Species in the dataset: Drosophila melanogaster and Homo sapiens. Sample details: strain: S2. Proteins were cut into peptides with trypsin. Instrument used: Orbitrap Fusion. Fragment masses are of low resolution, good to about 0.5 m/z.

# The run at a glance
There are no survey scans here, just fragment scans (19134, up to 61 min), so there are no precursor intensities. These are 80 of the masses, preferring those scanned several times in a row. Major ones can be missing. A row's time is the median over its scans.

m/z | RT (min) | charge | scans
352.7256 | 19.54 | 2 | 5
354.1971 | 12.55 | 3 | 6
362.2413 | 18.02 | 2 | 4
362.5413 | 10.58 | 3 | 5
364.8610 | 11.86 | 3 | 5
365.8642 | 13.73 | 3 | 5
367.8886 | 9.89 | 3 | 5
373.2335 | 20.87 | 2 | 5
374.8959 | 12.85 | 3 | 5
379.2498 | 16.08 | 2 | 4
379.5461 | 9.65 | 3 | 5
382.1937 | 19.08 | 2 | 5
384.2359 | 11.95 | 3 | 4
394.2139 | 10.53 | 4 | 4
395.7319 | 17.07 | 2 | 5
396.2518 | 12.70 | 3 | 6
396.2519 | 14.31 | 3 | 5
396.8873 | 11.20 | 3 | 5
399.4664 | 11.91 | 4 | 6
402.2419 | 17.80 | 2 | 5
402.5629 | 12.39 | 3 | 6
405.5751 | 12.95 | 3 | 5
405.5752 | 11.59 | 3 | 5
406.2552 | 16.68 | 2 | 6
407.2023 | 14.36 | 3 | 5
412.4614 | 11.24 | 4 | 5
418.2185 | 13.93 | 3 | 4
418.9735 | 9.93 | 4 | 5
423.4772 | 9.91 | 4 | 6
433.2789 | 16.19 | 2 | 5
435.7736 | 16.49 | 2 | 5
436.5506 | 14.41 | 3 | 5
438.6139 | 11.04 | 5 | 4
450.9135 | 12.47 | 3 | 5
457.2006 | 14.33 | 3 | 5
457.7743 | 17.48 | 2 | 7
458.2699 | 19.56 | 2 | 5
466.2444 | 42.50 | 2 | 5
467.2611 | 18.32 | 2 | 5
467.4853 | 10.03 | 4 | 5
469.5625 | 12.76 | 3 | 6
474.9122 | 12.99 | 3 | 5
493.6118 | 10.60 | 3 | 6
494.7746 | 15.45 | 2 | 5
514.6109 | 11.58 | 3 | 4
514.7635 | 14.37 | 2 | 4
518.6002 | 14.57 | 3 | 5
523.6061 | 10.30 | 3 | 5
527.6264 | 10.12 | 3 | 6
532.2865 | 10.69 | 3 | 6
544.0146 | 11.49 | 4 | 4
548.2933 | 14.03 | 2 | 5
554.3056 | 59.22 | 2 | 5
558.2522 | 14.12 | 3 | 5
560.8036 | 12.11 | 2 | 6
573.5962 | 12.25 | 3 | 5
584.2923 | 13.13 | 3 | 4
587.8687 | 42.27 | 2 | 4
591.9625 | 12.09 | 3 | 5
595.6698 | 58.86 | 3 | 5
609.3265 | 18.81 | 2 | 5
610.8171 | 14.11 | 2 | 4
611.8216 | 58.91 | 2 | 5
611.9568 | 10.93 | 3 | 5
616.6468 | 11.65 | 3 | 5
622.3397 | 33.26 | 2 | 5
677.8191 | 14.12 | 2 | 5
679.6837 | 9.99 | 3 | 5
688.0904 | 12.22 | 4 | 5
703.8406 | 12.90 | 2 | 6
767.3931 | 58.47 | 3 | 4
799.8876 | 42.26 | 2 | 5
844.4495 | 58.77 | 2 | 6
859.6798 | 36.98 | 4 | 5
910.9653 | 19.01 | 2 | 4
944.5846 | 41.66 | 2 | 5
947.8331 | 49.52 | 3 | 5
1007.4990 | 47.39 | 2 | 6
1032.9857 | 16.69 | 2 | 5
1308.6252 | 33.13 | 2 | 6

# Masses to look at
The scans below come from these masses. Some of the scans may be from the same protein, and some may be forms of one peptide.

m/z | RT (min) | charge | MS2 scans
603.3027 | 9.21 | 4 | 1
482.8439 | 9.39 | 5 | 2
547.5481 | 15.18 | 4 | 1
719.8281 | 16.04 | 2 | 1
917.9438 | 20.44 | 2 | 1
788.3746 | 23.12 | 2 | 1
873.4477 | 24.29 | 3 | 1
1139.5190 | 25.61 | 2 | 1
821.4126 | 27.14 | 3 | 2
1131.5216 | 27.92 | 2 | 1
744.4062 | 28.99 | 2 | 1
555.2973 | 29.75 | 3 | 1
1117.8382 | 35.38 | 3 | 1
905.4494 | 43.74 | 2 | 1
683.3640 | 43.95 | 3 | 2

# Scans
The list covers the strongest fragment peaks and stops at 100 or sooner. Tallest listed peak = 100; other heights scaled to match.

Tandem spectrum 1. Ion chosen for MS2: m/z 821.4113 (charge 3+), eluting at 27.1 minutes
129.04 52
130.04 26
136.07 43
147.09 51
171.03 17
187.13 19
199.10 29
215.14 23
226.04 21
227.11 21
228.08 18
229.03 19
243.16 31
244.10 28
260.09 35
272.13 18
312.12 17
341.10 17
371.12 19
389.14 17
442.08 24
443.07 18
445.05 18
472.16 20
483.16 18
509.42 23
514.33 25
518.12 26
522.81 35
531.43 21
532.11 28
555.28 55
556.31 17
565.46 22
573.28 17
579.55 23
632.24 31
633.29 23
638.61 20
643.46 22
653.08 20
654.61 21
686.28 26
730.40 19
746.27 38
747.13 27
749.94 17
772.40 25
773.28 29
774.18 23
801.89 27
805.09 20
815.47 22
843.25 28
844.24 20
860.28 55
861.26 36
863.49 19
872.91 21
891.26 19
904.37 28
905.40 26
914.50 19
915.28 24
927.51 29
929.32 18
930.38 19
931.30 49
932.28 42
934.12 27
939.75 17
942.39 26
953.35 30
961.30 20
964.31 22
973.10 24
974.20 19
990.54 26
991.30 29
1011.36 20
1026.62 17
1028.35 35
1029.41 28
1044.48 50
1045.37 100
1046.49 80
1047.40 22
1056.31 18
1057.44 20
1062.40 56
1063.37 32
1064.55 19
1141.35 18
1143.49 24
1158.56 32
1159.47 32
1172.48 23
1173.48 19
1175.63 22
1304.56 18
Candidate: KLEAISMMGTLELNANNNEEIK, very high
Assignments: 1045.37 (y9) | 1062.40 (b10) | 860.28 (y7) | 555.28 (b5) | 129.04 (y1-H2O) | 147.09 (y1) | 931.30 (y8) | 746.27 (y6) | 861.26 (y7 iso1) | 260.09 (y2) | 1028.35 (b19-H2O^2 or y9-NH3) | 1063.37 (b10 iso1) | 1158.56 (y10 or b21^2) | 632.24 (y5) | 773.28 (b7) | 904.37 (b8) | 843.25 (y7-NH3) | 801.89 (b15^2) | 518.12 (y4) | 973.10 (b18^2) | 442.08 (b4) | 815.47 (precursor-H2O^3) | 961.30 (b9) | 1011.36 (y18^2) | 371.12 (b3) | 1304.56 (b12) | 556.31 (b5 iso1) | 389.14 (y3)

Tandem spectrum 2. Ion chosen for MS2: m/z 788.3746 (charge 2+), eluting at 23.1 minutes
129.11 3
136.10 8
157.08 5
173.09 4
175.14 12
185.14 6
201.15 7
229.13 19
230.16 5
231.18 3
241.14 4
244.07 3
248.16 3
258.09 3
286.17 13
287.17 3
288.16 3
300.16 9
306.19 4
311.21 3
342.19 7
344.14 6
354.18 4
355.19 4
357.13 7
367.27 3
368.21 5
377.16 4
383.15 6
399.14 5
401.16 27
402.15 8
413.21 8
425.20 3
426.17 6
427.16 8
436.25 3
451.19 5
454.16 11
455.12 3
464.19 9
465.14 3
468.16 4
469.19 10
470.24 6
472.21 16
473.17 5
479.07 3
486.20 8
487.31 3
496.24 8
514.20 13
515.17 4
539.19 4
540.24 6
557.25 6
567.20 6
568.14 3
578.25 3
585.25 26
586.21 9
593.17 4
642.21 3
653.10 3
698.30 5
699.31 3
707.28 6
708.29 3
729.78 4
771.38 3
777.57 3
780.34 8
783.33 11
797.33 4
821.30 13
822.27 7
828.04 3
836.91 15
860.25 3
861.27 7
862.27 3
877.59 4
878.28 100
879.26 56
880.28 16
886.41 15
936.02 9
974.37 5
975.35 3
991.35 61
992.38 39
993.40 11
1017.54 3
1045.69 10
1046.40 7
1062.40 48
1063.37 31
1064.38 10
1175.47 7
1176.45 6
Candidate: GDLDLAIGNNESAMR, very high
Assignments: 878.28 (y8) | 991.35 (y9) | 879.26 (y8 iso1) | 1062.40 (y10) | 992.38 (y9 iso1) | 1063.37 (y10 iso1) | 401.16 (b4) | 585.25 (b6) | 821.30 (y7) | 286.17 (b3) | 514.20 (b5) | 175.14 (y1) | 464.19 (y4) | 586.21 (b6 iso1) | 402.15 (b4 iso1) | 486.20 (a5) | 861.27 (y8-NH3) | 822.27 (y7 iso1) | 1175.47 (y11) | 707.28 (y6) | 567.20 (b6-H2O) | 557.25 (a6) | 383.15 (b4-H2O) | 157.08 (y1-H2O) | 698.30 (b7) | 974.37 (y9-NH3) | 173.09 (b2) | 593.17 (y5) | 306.19 (y2) | 515.17 (b5 iso1) | 377.16 (y3) | 862.27 (y8-NH3 iso1) | 258.09 (a3) | 975.35 (y9-NH3 iso1) | 568.14 (b6-H2O iso1) | 465.14 (y4 iso1) | 708.29 (y6 iso1) | 860.25 (y8-H2O)

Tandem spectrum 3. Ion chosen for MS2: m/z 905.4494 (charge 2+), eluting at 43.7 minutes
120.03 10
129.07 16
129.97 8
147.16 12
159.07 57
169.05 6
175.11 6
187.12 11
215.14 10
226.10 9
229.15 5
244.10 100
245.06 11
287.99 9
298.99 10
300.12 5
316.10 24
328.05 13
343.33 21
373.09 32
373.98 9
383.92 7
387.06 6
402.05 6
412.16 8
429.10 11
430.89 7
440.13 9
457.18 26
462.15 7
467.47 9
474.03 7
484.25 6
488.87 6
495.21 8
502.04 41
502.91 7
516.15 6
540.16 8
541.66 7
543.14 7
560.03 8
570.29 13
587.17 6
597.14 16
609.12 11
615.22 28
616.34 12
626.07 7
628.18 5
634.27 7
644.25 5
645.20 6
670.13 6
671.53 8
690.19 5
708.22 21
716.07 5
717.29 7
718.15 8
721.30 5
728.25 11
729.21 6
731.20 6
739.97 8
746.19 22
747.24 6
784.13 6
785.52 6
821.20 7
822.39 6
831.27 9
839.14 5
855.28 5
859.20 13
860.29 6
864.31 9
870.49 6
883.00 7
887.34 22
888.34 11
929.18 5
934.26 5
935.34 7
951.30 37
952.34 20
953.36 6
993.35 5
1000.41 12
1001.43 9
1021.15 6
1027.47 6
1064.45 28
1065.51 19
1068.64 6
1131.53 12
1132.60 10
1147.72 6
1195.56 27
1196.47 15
Candidate: DAWELMLSM[Oxidation]FLNVPK, very high
Assignments: 244.10 (y2) | 159.07 (imm W) | 502.04 (b4) | 951.30 (y8) | 373.09 (b3) | 615.22 (b5) | 1064.45 (y9) | 1195.56 (y10) | 457.18 (y4) | 746.19 (b6) | 343.33 (y3) | 952.34 (y8 iso1) | 1065.51 (y9 iso1) | 129.07 (y1-H2O) | 597.14 (b5-H2O) | 1196.47 (y10 iso1) | 570.29 (y5) | 859.20 (b7) | 616.34 (b5 iso1) | 147.16 (y1) | 728.25 (b6-H2O) | 187.12 (b2) | 120.03 (imm F) | 440.13 (y4-NH3) | 373.98 (b3 iso1) | 864.31 (y7) | 226.10 (y2-H2O) | 718.15 (a6) | 474.03 (a4) | 717.29 (y6) | 502.91 (b4 iso1) | 747.24 (b6 iso1) | 860.29 (b7 iso1) | 587.17 (a5) | 484.25 (b4-H2O) | 729.21 (b6-H2O iso1) | 169.05 (b2-H2O)

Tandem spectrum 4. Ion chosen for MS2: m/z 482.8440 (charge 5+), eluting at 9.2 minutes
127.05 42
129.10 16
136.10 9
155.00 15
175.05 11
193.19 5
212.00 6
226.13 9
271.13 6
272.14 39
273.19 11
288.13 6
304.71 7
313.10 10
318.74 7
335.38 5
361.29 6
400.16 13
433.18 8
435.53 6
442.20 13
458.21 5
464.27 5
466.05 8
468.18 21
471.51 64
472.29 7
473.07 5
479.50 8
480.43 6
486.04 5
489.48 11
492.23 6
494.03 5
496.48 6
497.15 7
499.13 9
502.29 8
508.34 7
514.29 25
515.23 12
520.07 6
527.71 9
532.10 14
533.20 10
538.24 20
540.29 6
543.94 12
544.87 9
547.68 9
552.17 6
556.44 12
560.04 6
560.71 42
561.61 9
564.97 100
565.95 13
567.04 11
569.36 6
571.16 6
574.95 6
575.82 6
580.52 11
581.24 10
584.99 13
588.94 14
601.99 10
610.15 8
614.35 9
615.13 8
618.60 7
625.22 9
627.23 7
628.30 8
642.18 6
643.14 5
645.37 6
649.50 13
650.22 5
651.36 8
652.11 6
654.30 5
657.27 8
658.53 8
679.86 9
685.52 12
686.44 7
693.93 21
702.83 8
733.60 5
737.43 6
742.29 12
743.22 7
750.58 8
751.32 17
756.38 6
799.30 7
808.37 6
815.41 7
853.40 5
Candidate: GPMRPNQGYRPQSANNQNKPR, very high
Assignments: 471.51 (y8^2) | 127.05 (a2) | 272.14 (y2) | 514.29 (y4) | 155.00 (b2) | 400.16 (y3) | 442.20 (b4) | 515.23 (y4 iso1) | 175.05 (y1) | 136.10 (imm Y) | 479.50 (precursor-H2O^5) | 815.41 (y14^2) | 756.38 (y6) | 853.40 (y7-NH3)

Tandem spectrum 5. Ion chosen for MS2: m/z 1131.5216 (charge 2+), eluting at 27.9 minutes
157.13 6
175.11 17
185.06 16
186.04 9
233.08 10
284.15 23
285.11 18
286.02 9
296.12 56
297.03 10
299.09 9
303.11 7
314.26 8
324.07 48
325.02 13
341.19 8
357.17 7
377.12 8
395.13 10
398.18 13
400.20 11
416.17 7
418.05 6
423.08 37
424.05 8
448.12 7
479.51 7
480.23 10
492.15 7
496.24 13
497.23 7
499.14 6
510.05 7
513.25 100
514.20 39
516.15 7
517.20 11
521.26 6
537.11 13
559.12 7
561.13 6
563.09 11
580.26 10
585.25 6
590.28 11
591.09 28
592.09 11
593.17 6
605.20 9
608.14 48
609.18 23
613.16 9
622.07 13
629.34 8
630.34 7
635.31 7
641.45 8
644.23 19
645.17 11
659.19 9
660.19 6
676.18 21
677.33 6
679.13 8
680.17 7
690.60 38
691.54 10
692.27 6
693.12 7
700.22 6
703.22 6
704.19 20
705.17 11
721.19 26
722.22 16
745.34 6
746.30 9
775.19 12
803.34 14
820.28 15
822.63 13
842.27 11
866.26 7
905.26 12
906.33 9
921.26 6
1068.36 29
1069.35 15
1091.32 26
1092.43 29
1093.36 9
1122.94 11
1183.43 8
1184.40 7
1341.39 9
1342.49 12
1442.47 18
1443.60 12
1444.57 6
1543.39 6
Candidate: C[Carbamidomethyl]YVNALVTGTDYC[Carbamidomethyl]TMPLQR, very high
Assignments: 513.25 (y4) | 296.12 (a2) | 608.14 (b5) | 324.07 (b2) | 514.20 (y4 iso1) | 423.08 (b3) | 1068.36 (y8) | 591.09 (b5-NH3) | 721.19 (b6) | 609.18 (b5 iso1) | 704.19 (b6-NH3) | 644.23 (y5) | 1442.47 (y12) | 175.11 (y1) | 1069.35 (y8 iso1) | 820.28 (b7) | 803.34 (b7-NH3) | 398.18 (y3-H2O) | 496.24 (y4-NH3) | 537.11 (b4) | 1443.60 (y12 iso1) | 905.26 (y7) | 705.17 (b6-NH3 iso1) | 592.09 (b5-NH3 iso1) | 395.13 (a3) | 1341.39 (y11) | 906.33 (y7 iso1) | 424.05 (b3 iso1) | 1183.43 (y9) | 303.11 (y2) | 416.17 (y3) | 1184.40 (y9 iso1) | 745.34 (y6) | 921.26 (b8) | 703.22 (b6-H2O) | 157.13 (y1-H2O)

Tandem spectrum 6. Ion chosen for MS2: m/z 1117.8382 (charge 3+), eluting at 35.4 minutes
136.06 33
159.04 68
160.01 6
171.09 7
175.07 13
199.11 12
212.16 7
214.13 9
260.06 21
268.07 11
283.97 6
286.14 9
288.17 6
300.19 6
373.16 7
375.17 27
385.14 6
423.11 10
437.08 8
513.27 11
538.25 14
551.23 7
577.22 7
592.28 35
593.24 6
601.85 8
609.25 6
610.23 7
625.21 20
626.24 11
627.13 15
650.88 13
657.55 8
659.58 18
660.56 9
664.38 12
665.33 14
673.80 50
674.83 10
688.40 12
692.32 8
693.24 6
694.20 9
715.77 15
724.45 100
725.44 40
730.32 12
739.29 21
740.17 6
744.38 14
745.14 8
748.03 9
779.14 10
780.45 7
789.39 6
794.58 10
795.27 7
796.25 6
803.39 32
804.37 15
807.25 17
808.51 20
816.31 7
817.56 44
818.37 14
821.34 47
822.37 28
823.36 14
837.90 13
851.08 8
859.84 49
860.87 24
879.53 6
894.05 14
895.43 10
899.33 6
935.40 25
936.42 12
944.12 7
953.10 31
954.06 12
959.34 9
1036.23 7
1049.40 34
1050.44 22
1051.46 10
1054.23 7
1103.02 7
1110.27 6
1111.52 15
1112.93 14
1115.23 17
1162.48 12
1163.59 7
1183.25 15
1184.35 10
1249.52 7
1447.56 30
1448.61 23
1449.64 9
Candidate: DDPNHDLSC[Carbamidomethyl]EYMQLWPTSINNPVSYSLR, very high
Assignments: 724.45 (y13^2 or y6) | 159.04 (imm W) | 673.80 (b11^2) | 859.84 (b14^2) | 821.34 (y7) | 817.56 (y14^2) | 592.28 (b10^2) | 1049.40 (y9) | 136.06 (imm Y) | 803.39 (b13^2) | 953.10 (b15^2) | 1447.56 (y13) | 822.37 (y7 iso1) | 375.17 (y3) | 935.40 (y8) | 1448.61 (y13 iso1) | 1050.44 (y9 iso1) | 739.29 (b12^2) | 808.51 (y14-H2O^2) | 625.21 (y5) | 807.25 (b7) | 1183.25 (b10) | 538.25 (y4) | 175.07 (y1) | 1162.48 (y10) | 936.42 (y8 iso1) | 1184.35 (b10 iso1) | 694.20 (b6) | 1163.59 (y10 iso1) | 1036.23 (b9-H2O) | 1249.52 (y11) | 1054.23 (b9) | 288.17 (y2)

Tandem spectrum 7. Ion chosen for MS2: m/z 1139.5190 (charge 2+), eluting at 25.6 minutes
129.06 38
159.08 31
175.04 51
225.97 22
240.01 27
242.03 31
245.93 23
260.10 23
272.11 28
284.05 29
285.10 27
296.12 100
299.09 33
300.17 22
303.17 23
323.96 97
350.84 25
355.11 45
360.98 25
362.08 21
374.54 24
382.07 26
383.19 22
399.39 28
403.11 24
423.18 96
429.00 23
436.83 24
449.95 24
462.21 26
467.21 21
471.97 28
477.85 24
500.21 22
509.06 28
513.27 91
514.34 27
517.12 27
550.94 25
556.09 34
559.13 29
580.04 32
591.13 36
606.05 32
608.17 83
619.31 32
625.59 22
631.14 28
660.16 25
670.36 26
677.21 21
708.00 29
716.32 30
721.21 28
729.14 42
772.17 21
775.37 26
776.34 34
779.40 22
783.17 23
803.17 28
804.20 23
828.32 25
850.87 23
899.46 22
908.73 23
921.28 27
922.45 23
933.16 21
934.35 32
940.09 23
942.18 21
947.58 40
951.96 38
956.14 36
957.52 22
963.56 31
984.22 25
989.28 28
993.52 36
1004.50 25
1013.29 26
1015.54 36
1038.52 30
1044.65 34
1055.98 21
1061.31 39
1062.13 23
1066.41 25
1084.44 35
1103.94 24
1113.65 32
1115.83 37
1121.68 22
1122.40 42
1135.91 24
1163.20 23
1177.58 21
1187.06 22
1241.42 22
Compared with scan 5, this peptide measures about 15.99 Da heavier. Recurring here: that scan's b2, b3, b5, b6, y1, y2 and y4. Moved by the same mass: scan 5's y5 to 660.16, y8 to 1084.44.
Candidate: C[Carbamidomethyl]YVNALVTGTDYC[Carbamidomethyl]TM[Oxidation]PLQR, very high
Assignments: 296.12 (a2) | 323.96 (b2) | 423.18 (b3) | 513.27 (y4) | 608.17 (b5) | 175.04 (y1) | 591.13 (b5-NH3) | 1084.44 (y8) | 721.21 (b6) | 514.34 (y4 iso1) | 921.28 (y7 or b8) | 660.16 (y5) | 1066.41 (y8-H2O) | 303.17 (y2) | 779.40 (y13^2)

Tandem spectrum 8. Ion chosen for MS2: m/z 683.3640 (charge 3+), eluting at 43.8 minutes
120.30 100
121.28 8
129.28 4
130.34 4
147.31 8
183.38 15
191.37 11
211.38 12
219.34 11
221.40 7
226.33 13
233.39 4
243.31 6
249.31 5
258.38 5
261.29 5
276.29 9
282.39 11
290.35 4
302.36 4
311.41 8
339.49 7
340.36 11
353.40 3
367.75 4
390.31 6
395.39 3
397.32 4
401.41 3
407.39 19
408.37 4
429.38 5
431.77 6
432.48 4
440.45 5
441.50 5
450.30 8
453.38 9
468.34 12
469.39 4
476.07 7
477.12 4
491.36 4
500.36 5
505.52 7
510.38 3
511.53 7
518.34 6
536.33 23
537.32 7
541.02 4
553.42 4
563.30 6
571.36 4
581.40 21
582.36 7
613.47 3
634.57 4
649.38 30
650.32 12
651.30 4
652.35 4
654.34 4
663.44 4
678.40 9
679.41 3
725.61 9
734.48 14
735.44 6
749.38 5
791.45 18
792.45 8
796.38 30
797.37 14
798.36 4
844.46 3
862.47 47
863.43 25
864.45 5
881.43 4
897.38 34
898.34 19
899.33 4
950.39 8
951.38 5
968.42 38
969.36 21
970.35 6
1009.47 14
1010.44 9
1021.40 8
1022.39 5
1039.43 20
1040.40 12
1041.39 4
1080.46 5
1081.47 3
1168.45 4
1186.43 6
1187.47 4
Candidate: AGPLELPLAFAATFIEMEK, very high
Assignments: 120.30 (imm F) | 862.47 (b9) | 968.42 (y8) | 897.38 (y7) | 796.38 (y6) | 649.38 (y5) | 863.43 (b9 iso1) | 536.33 (y4) | 581.40 (b6) | 969.36 (y8 iso1) | 1039.43 (y9) | 898.34 (y7 iso1) | 407.39 (y3) | 791.45 (b8) | 1009.47 (b10) | 797.37 (y6 iso1) | 734.48 (y13^2) | 1040.40 (y9 iso1) | 650.32 (y5 iso1) | 468.34 (b5) | 1010.44 (b10 iso1) | 678.40 (b7) | 276.29 (y2) | 725.61 (y13-H2O^2) | 792.45 (b8 iso1) | 950.39 (y8-H2O) | 582.36 (b6 iso1) | 537.32 (y4 iso1) | 563.30 (b6-H2O) | 1186.43 (y10) | 951.38 (y8-H2O iso1) | 1080.46 (b11) | 1187.47 (y10 iso1) | 408.37 (y3 iso1) | 469.39 (b5 iso1) | 1081.47 (b11 iso1) | 679.41 (b7 iso1)

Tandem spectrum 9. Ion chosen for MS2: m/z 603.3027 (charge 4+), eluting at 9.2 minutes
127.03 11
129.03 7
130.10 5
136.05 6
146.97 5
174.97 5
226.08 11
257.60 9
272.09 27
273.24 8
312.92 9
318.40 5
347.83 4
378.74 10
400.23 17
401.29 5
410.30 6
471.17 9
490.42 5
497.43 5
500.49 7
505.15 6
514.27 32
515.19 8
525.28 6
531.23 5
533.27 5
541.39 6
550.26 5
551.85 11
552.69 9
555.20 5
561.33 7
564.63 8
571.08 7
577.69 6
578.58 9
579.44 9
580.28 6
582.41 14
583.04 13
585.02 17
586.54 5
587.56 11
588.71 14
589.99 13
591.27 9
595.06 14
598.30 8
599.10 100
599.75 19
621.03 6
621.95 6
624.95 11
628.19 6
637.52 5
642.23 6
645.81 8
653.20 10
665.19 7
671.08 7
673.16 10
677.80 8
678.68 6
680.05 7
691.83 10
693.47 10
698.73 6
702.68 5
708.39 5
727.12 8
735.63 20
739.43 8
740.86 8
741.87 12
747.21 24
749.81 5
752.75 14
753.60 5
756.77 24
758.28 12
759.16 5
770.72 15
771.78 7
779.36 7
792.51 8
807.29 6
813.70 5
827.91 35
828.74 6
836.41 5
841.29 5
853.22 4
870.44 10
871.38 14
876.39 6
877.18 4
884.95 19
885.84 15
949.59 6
Same neutral mass as scan 4, in a different charge state and at about the same time. Recurring here: scan 4's y1, y2, y3 and y4.
Candidate: GPMRPNQGYRPQSANNQNKPR, very high
Assignments: 599.10 (precursor-H2O^4) | 827.91 (b15^2) | 514.27 (y4) | 272.09 (y2) | 735.63 (b13^2) | 884.95 (b16^2) | 400.23 (y3) | 770.72 (b14^2) | 127.03 (a2) | 624.95 (y16^3) | 870.44 (y7) | 691.83 (b12^2) | 378.74 (y6^2) | 653.20 (b6) | 257.60 (y4^2) | 515.19 (y4 iso1) | 642.23 (y5) | 136.05 (imm Y) | 174.97 (y1) | 401.29 (y3 iso1)

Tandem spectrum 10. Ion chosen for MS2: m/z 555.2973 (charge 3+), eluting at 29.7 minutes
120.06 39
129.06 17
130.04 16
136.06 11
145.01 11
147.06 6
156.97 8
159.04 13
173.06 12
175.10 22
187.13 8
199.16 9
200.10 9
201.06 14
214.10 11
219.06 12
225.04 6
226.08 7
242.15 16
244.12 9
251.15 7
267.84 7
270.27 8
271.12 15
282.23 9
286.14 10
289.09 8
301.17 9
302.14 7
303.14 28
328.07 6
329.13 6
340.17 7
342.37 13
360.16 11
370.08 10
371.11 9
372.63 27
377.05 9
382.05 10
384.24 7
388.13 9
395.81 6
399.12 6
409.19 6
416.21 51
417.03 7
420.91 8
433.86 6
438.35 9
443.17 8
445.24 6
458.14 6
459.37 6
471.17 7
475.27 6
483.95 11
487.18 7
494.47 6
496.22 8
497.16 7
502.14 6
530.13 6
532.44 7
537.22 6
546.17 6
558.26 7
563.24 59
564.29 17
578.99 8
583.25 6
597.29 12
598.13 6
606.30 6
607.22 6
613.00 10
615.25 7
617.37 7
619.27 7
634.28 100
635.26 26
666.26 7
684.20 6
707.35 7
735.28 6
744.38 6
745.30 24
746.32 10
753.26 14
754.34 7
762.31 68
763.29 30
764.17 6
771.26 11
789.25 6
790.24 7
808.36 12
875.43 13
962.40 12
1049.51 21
Candidate: GSSGVGGISSLQAFLQR, very high
Assignments: 634.28 (y5) | 762.31 (y6) | 563.24 (y4) | 416.21 (y3) | 120.06 (imm F) | 763.29 (y6 iso1) | 303.14 (y2) | 635.26 (y5 iso1) | 745.30 (b16^2 or y6-NH3) | 175.10 (y1) | 1049.51 (y9) | 564.29 (y4 iso1) | 271.12 (b4-H2O) | 875.43 (y7) | 962.40 (y8) | 145.01 (b2) | 360.16 (a5) | 771.26 (b10-H2O) | 370.08 (b5-H2O) | 388.13 (b5) | 282.23 (y4^2) | 438.35 (y7^2) | 289.09 (b4) | 417.03 (y3 iso1) | 615.25 (b8) | 399.12 (y3-NH3) | 445.24 (b6) | 789.25 (b10) | 502.14 (b7) | 744.38 (y6-H2O)

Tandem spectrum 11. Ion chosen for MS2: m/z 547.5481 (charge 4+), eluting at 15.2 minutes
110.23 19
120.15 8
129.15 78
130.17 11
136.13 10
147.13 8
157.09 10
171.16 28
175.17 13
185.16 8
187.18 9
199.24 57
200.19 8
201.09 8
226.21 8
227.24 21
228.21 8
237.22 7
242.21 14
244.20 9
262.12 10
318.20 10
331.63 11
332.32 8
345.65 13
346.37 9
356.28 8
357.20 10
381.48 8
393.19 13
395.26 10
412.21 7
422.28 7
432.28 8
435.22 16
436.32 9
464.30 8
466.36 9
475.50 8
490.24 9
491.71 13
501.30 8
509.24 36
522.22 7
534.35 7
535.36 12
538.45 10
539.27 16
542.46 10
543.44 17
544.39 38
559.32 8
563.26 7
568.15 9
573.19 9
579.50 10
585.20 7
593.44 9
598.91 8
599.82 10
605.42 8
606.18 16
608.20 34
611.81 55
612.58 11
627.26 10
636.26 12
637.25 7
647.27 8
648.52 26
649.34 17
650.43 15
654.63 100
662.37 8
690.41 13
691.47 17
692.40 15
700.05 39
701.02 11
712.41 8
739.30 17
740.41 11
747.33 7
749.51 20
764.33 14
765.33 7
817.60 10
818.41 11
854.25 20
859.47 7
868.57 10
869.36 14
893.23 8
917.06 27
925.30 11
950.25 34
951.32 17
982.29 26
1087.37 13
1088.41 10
Candidate: LLKPTHVVLVHGEQNEMSR, very high
Assignments: 654.63 (y17^3) | 199.24 (a2) | 611.81 (y16^3) | 700.05 (y12^2) | 544.39 (y9^2) | 950.25 (y8) | 917.06 (y16^2) | 227.24 (b2) | 749.51 (y13^2) | 110.23 (imm H) | 951.32 (y8 iso1) | 764.33 (y6) | 1087.37 (y9) | 175.17 (y1) | 393.19 (y3) | 690.41 (b6) | 535.36 (b5-H2O or y9-H2O^2) | 636.26 (y5) | 868.57 (y15^2) | 1088.41 (y9 iso1) | 262.12 (y2) | 395.26 (b7^2) | 157.09 (y1-H2O) | 712.41 (b13^2) | 662.37 (a6) | 893.23 (y7) | 501.30 (b9^2) | 747.33 (y6-NH3) | 765.33 (y6 iso1) | 859.47 (y15-H2O^2) | 522.22 (y4)

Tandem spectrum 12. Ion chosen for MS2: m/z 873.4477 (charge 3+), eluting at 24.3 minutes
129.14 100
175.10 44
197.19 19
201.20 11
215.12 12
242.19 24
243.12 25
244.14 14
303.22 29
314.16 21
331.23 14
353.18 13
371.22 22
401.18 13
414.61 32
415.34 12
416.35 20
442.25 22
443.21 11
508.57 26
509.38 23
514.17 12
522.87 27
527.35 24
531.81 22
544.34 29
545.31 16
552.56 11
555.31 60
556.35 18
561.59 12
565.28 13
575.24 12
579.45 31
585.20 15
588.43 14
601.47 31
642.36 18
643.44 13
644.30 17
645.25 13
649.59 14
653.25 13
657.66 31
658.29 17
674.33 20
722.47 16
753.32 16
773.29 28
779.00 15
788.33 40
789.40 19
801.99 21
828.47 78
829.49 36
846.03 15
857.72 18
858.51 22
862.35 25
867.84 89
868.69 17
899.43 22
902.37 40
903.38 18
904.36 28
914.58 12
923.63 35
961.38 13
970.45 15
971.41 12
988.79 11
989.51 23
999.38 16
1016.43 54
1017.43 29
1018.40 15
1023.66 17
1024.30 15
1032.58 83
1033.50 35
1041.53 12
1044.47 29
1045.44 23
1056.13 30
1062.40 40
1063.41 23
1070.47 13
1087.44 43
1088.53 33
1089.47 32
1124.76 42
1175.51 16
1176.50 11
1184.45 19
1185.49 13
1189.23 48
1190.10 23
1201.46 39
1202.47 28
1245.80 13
Compared with scan 1, this peptide measures about 156.11 Da heavier. Recurring here: that scan's b3, b4, b5, b7, b8, b9, b10 and b15^2. Shifted by that mass: that scan's y1 to 303.22 (y2 here), y2 to 416.35 (y3 here), y4 to 674.33 (y5 here), y5 to 788.33 (y6 here), y6 to 902.37 (y7 here).
Candidate: KLEAISMMGTLELNANNNEEIKR, very high
Assignments: 1032.58 (y18^2) | 555.31 (b5) | 1016.43 (y8) | 1189.23 (y21^2) | 175.10 (y1) | 1087.44 (y9) | 1124.76 (y20^2) | 902.37 (y7) | 788.33 (y6) | 1062.40 (b10) | 1201.46 (y10) | 923.63 (y16^2) | 1088.53 (y9 iso1) | 601.47 (y10^2) | 657.66 (y11^2) | 579.45 (b11-H2O^2) | 1017.43 (y8 iso1) | 544.34 (y9^2) | 303.22 (y2) | 1044.47 (b10-H2O) | 904.36 (b8) | 1202.47 (y10 iso1) | 773.29 (b7) | 242.19 (b2) | 1063.41 (b10 iso1) | 371.22 (b3) | 442.25 (b4) | 531.81 (b10^2) | 801.99 (b15^2) | 674.33 (y5) | 416.35 (y3) | 1184.45 (y10-NH3) | 789.40 (y6 iso1) | 903.38 (y7 iso1) | 642.36 (b6) | 556.35 (b5 iso1) | 999.38 (y8-NH3) | 1175.51 (b11) | 722.47 (y12^2) | 779.00 (y13^2) | 588.43 (b11^2) | 1245.80 (y22^2) | 961.38 (b9) | 1070.47 (y9-NH3) | 1185.49 (y10-NH3 iso1) | 1176.50 (b11 iso1) | 988.79 (y17^2)

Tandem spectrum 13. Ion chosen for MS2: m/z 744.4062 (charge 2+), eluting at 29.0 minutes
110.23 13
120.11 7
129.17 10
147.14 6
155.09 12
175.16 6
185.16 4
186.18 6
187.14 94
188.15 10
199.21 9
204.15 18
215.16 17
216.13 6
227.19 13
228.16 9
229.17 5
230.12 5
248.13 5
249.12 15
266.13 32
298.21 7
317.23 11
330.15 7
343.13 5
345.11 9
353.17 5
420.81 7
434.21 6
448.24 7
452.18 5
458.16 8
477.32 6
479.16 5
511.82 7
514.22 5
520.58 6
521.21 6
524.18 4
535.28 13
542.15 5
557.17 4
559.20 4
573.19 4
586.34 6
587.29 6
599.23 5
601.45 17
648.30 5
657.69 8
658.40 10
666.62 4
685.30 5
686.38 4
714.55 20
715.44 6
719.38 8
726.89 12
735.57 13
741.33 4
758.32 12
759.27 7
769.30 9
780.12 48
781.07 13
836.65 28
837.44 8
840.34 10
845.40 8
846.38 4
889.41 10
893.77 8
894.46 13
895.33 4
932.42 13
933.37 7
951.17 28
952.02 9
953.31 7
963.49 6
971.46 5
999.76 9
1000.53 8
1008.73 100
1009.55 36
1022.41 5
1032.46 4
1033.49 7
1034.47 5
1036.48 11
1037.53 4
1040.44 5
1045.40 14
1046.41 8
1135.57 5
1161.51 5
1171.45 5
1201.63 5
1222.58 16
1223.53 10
Candidate: HQSVFGLAISMIGK, very high
Assignments: 187.14 (y2-NH3) | 266.13 (b2) | 204.15 (y2) | 1222.58 (y12) | 249.12 (b2-NH3) | 535.28 (y5) | 735.57 (precursor-H2O^2) | 1036.48 (y10) | 317.23 (y3) | 840.34 (b8) | 1223.53 (y12 iso1) | 129.17 (y1-H2O) | 889.41 (y9) | 769.30 (b7) | 719.38 (y7) | 448.24 (y4) | 120.11 (imm F) | 147.14 (y1) | 186.18 (y2-H2O) | 434.21 (b4-H2O) | 648.30 (y6) | 248.13 (b2-H2O) | 452.18 (b4) | 353.17 (b3) | 1040.44 (b10) | 1135.57 (y11) | 599.23 (b5) | 1037.53 (y10 iso1)

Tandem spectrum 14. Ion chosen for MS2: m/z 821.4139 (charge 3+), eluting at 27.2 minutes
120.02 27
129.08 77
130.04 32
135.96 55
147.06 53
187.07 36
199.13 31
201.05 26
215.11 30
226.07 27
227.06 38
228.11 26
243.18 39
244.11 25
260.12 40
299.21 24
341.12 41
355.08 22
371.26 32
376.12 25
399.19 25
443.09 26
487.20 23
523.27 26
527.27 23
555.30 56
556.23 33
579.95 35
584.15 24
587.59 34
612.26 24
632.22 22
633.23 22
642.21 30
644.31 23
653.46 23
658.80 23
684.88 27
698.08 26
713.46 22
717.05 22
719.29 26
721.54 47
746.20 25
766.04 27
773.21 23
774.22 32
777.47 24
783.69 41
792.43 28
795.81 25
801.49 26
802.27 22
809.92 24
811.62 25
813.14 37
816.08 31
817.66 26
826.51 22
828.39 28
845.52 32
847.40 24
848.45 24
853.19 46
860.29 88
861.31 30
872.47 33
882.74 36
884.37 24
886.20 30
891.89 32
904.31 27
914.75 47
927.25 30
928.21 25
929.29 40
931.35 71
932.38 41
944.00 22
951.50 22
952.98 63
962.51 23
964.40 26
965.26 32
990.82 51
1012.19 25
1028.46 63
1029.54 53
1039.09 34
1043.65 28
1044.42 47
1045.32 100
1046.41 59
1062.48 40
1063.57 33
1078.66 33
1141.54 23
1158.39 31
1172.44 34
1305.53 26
The same precursor as scan 1 and at about the same time. The peaks in common include that scan's b10, y1, y2, y5, y6, y7, y8 and y9.
Candidate: KLEAISMMGTLELNANNNEEIK, very high
Assignments: 1045.32 (y9) | 860.29 (y7) | 931.35 (y8) | 555.30 (b5) | 147.06 (y1) | 1044.42 (b10-H2O) | 932.38 (y8 iso1) | 1062.48 (b10) | 260.12 (y2) | 1063.57 (b10 iso1) | 371.26 (b3) | 845.52 (y15^2) | 1158.39 (y10 or b21^2) | 861.31 (y7 iso1) | 642.21 (b6) | 904.31 (b8) | 746.20 (y6) | 527.27 (a5) | 773.21 (b7) | 632.22 (y5)

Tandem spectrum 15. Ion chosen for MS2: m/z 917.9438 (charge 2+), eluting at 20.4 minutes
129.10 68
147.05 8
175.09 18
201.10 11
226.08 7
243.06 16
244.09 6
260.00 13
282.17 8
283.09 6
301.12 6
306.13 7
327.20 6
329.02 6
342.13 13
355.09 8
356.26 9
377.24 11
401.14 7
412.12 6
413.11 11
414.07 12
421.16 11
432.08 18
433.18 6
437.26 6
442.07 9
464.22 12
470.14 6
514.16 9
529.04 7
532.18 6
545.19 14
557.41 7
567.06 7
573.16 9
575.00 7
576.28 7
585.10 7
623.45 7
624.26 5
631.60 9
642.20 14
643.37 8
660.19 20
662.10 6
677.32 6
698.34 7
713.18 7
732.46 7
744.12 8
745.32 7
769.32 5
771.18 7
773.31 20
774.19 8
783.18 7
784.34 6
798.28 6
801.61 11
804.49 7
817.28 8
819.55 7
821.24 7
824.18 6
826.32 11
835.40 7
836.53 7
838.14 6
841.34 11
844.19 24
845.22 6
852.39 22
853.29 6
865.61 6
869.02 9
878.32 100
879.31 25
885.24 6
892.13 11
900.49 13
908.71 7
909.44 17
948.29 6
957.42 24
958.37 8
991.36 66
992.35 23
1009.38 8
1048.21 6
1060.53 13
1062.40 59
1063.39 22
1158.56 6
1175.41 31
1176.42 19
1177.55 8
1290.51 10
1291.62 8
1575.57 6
Relative to scan 2, this peptide measures about 259.14 Da heavier. Recurring here: that scan's y2, y3, y4, y7, y8, y9, y10 and y11. Shifted by that mass: that scan's b2 to 432.08 (b4 here), b3 to 545.19 (b5 here), b4 to 660.19 (b6 here), b5 to 773.31 (b7 here), b6 to 844.19 (b8 here).
Candidate: MKGDLDLAIGNNESAMR, very high
Assignments: 878.32 (y8) | 991.36 (y9) | 1062.40 (y10) | 1175.41 (y11) | 879.31 (y8 iso1) | 957.42 (b9) | 844.19 (b8) | 992.35 (y9 iso1) | 1063.39 (y10 iso1) | 852.39 (y16^2) | 773.31 (b7) | 660.19 (b6) | 1176.42 (y11 iso1) | 175.09 (y1) | 432.08 (b4) | 243.06 (b2-NH3) | 642.20 (b6-H2O) | 545.19 (b5) | 260.00 (b2) | 464.22 (y4) | 414.07 (b4-H2O) | 377.24 (y3) | 826.32 (b8-H2O) | 1290.51 (y12) | 958.37 (b9 iso1) | 774.19 (b7 iso1) | 1291.62 (y12 iso1) | 821.24 (y7) | 306.13 (y2) | 1575.57 (y15) | 433.18 (b4 iso1) | 1158.56 (y11-NH3) | 845.22 (b8 iso1)

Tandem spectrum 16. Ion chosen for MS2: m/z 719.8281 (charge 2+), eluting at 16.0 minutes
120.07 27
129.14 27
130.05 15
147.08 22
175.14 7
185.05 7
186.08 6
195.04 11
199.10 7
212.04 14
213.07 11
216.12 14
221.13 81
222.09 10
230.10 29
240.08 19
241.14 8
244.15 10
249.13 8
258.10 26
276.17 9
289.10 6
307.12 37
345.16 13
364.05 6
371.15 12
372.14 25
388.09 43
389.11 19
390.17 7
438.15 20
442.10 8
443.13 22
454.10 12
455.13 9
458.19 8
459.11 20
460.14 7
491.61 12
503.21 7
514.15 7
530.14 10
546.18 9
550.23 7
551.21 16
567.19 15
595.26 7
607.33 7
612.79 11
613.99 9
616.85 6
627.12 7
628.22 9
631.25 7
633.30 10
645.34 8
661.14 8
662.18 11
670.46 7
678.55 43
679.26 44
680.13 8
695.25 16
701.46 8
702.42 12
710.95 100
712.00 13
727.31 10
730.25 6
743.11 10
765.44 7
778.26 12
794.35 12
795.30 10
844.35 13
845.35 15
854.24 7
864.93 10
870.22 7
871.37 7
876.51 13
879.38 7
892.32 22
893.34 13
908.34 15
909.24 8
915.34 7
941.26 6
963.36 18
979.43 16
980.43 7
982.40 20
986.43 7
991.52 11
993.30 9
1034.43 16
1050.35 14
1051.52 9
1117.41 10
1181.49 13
Candidate: QEMAANVQLM[Oxidation]C[Carbamidomethyl]K, very high
Assignments: 710.95 (precursor-H2O^2) | 307.12 (y2) | 230.10 (a2) | 129.14 (y1-H2O) | 258.10 (b2) | 372.14 (b3-NH3) | 147.08 (y1) | 443.13 (b4-NH3) | 240.08 (b2-H2O) | 389.11 (b3) | 695.25 (y5) | 979.43 (y8) | 908.34 (y7) | 567.19 (y4) | 1050.35 (y9) | 1181.49 (y10) | 371.15 (b3-H2O) | 794.35 (y6) | 454.10 (y3) | 727.31 (b7-NH3) | 1051.52 (y9 iso1) | 628.22 (b6-NH3) | 645.34 (b6) | 442.10 (b4-H2O) | 909.24 (y7 iso1) | 503.21 (a5) | 460.14 (b4) | 550.23 (y4-NH3) | 514.15 (b5-NH3) | 390.17 (b3 iso1) | 980.43 (y8 iso1) | 289.10 (y2-H2O)

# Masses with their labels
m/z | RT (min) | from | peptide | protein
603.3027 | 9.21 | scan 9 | GPMRPNQGYRPQSANNQNKPR | tral
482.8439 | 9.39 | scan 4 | GPMRPNQGYRPQSANNQNKPR | tral
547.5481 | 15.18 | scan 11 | LLKPTHVVLVHGEQNEMSR | Cpsf73
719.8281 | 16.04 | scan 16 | QEMAANVQLM[Oxidation]C[Carbamidomethyl]K | IntS8
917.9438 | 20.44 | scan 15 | MKGDLDLAIGNNESAMR | IntS8
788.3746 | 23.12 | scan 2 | GDLDLAIGNNESAMR | IntS8
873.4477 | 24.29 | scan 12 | KLEAISMMGTLELNANNNEEIKR | IntS8
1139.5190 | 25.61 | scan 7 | C[Carbamidomethyl]YVNALVTGTDYC[Carbamidomethyl]TM[Oxidation]PLQR | IntS8
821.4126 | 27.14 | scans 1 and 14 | KLEAISMMGTLELNANNNEEIK | IntS8
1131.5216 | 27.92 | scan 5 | C[Carbamidomethyl]YVNALVTGTDYC[Carbamidomethyl]TMPLQR | IntS8
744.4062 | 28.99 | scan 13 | HQSVFGLAISMIGK | IntS8
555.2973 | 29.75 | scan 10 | GSSGVGGISSLQAFLQR | IntS8
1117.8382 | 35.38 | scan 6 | DDPNHDLSC[Carbamidomethyl]EYMQLWPTSINNPVSYSLR | IntS8
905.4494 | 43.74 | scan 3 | DAWELMLSM[Oxidation]FLNVPK | IntS8
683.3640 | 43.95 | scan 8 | AGPLELPLAFAATFIEMEK | IntS8

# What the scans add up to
- Scans 1, 2, 3, 5, 6, 7, 8, 10, 12, 13, 14, 15 and 16: 11 peptides of Integrator complex subunit 8 (IntS8, A1ZAK1). These scans cover residues 625-636, 711-729, 739-753, 755-771, 774-787, 794-821, 847-882 and 965-987 of its 1007 residues.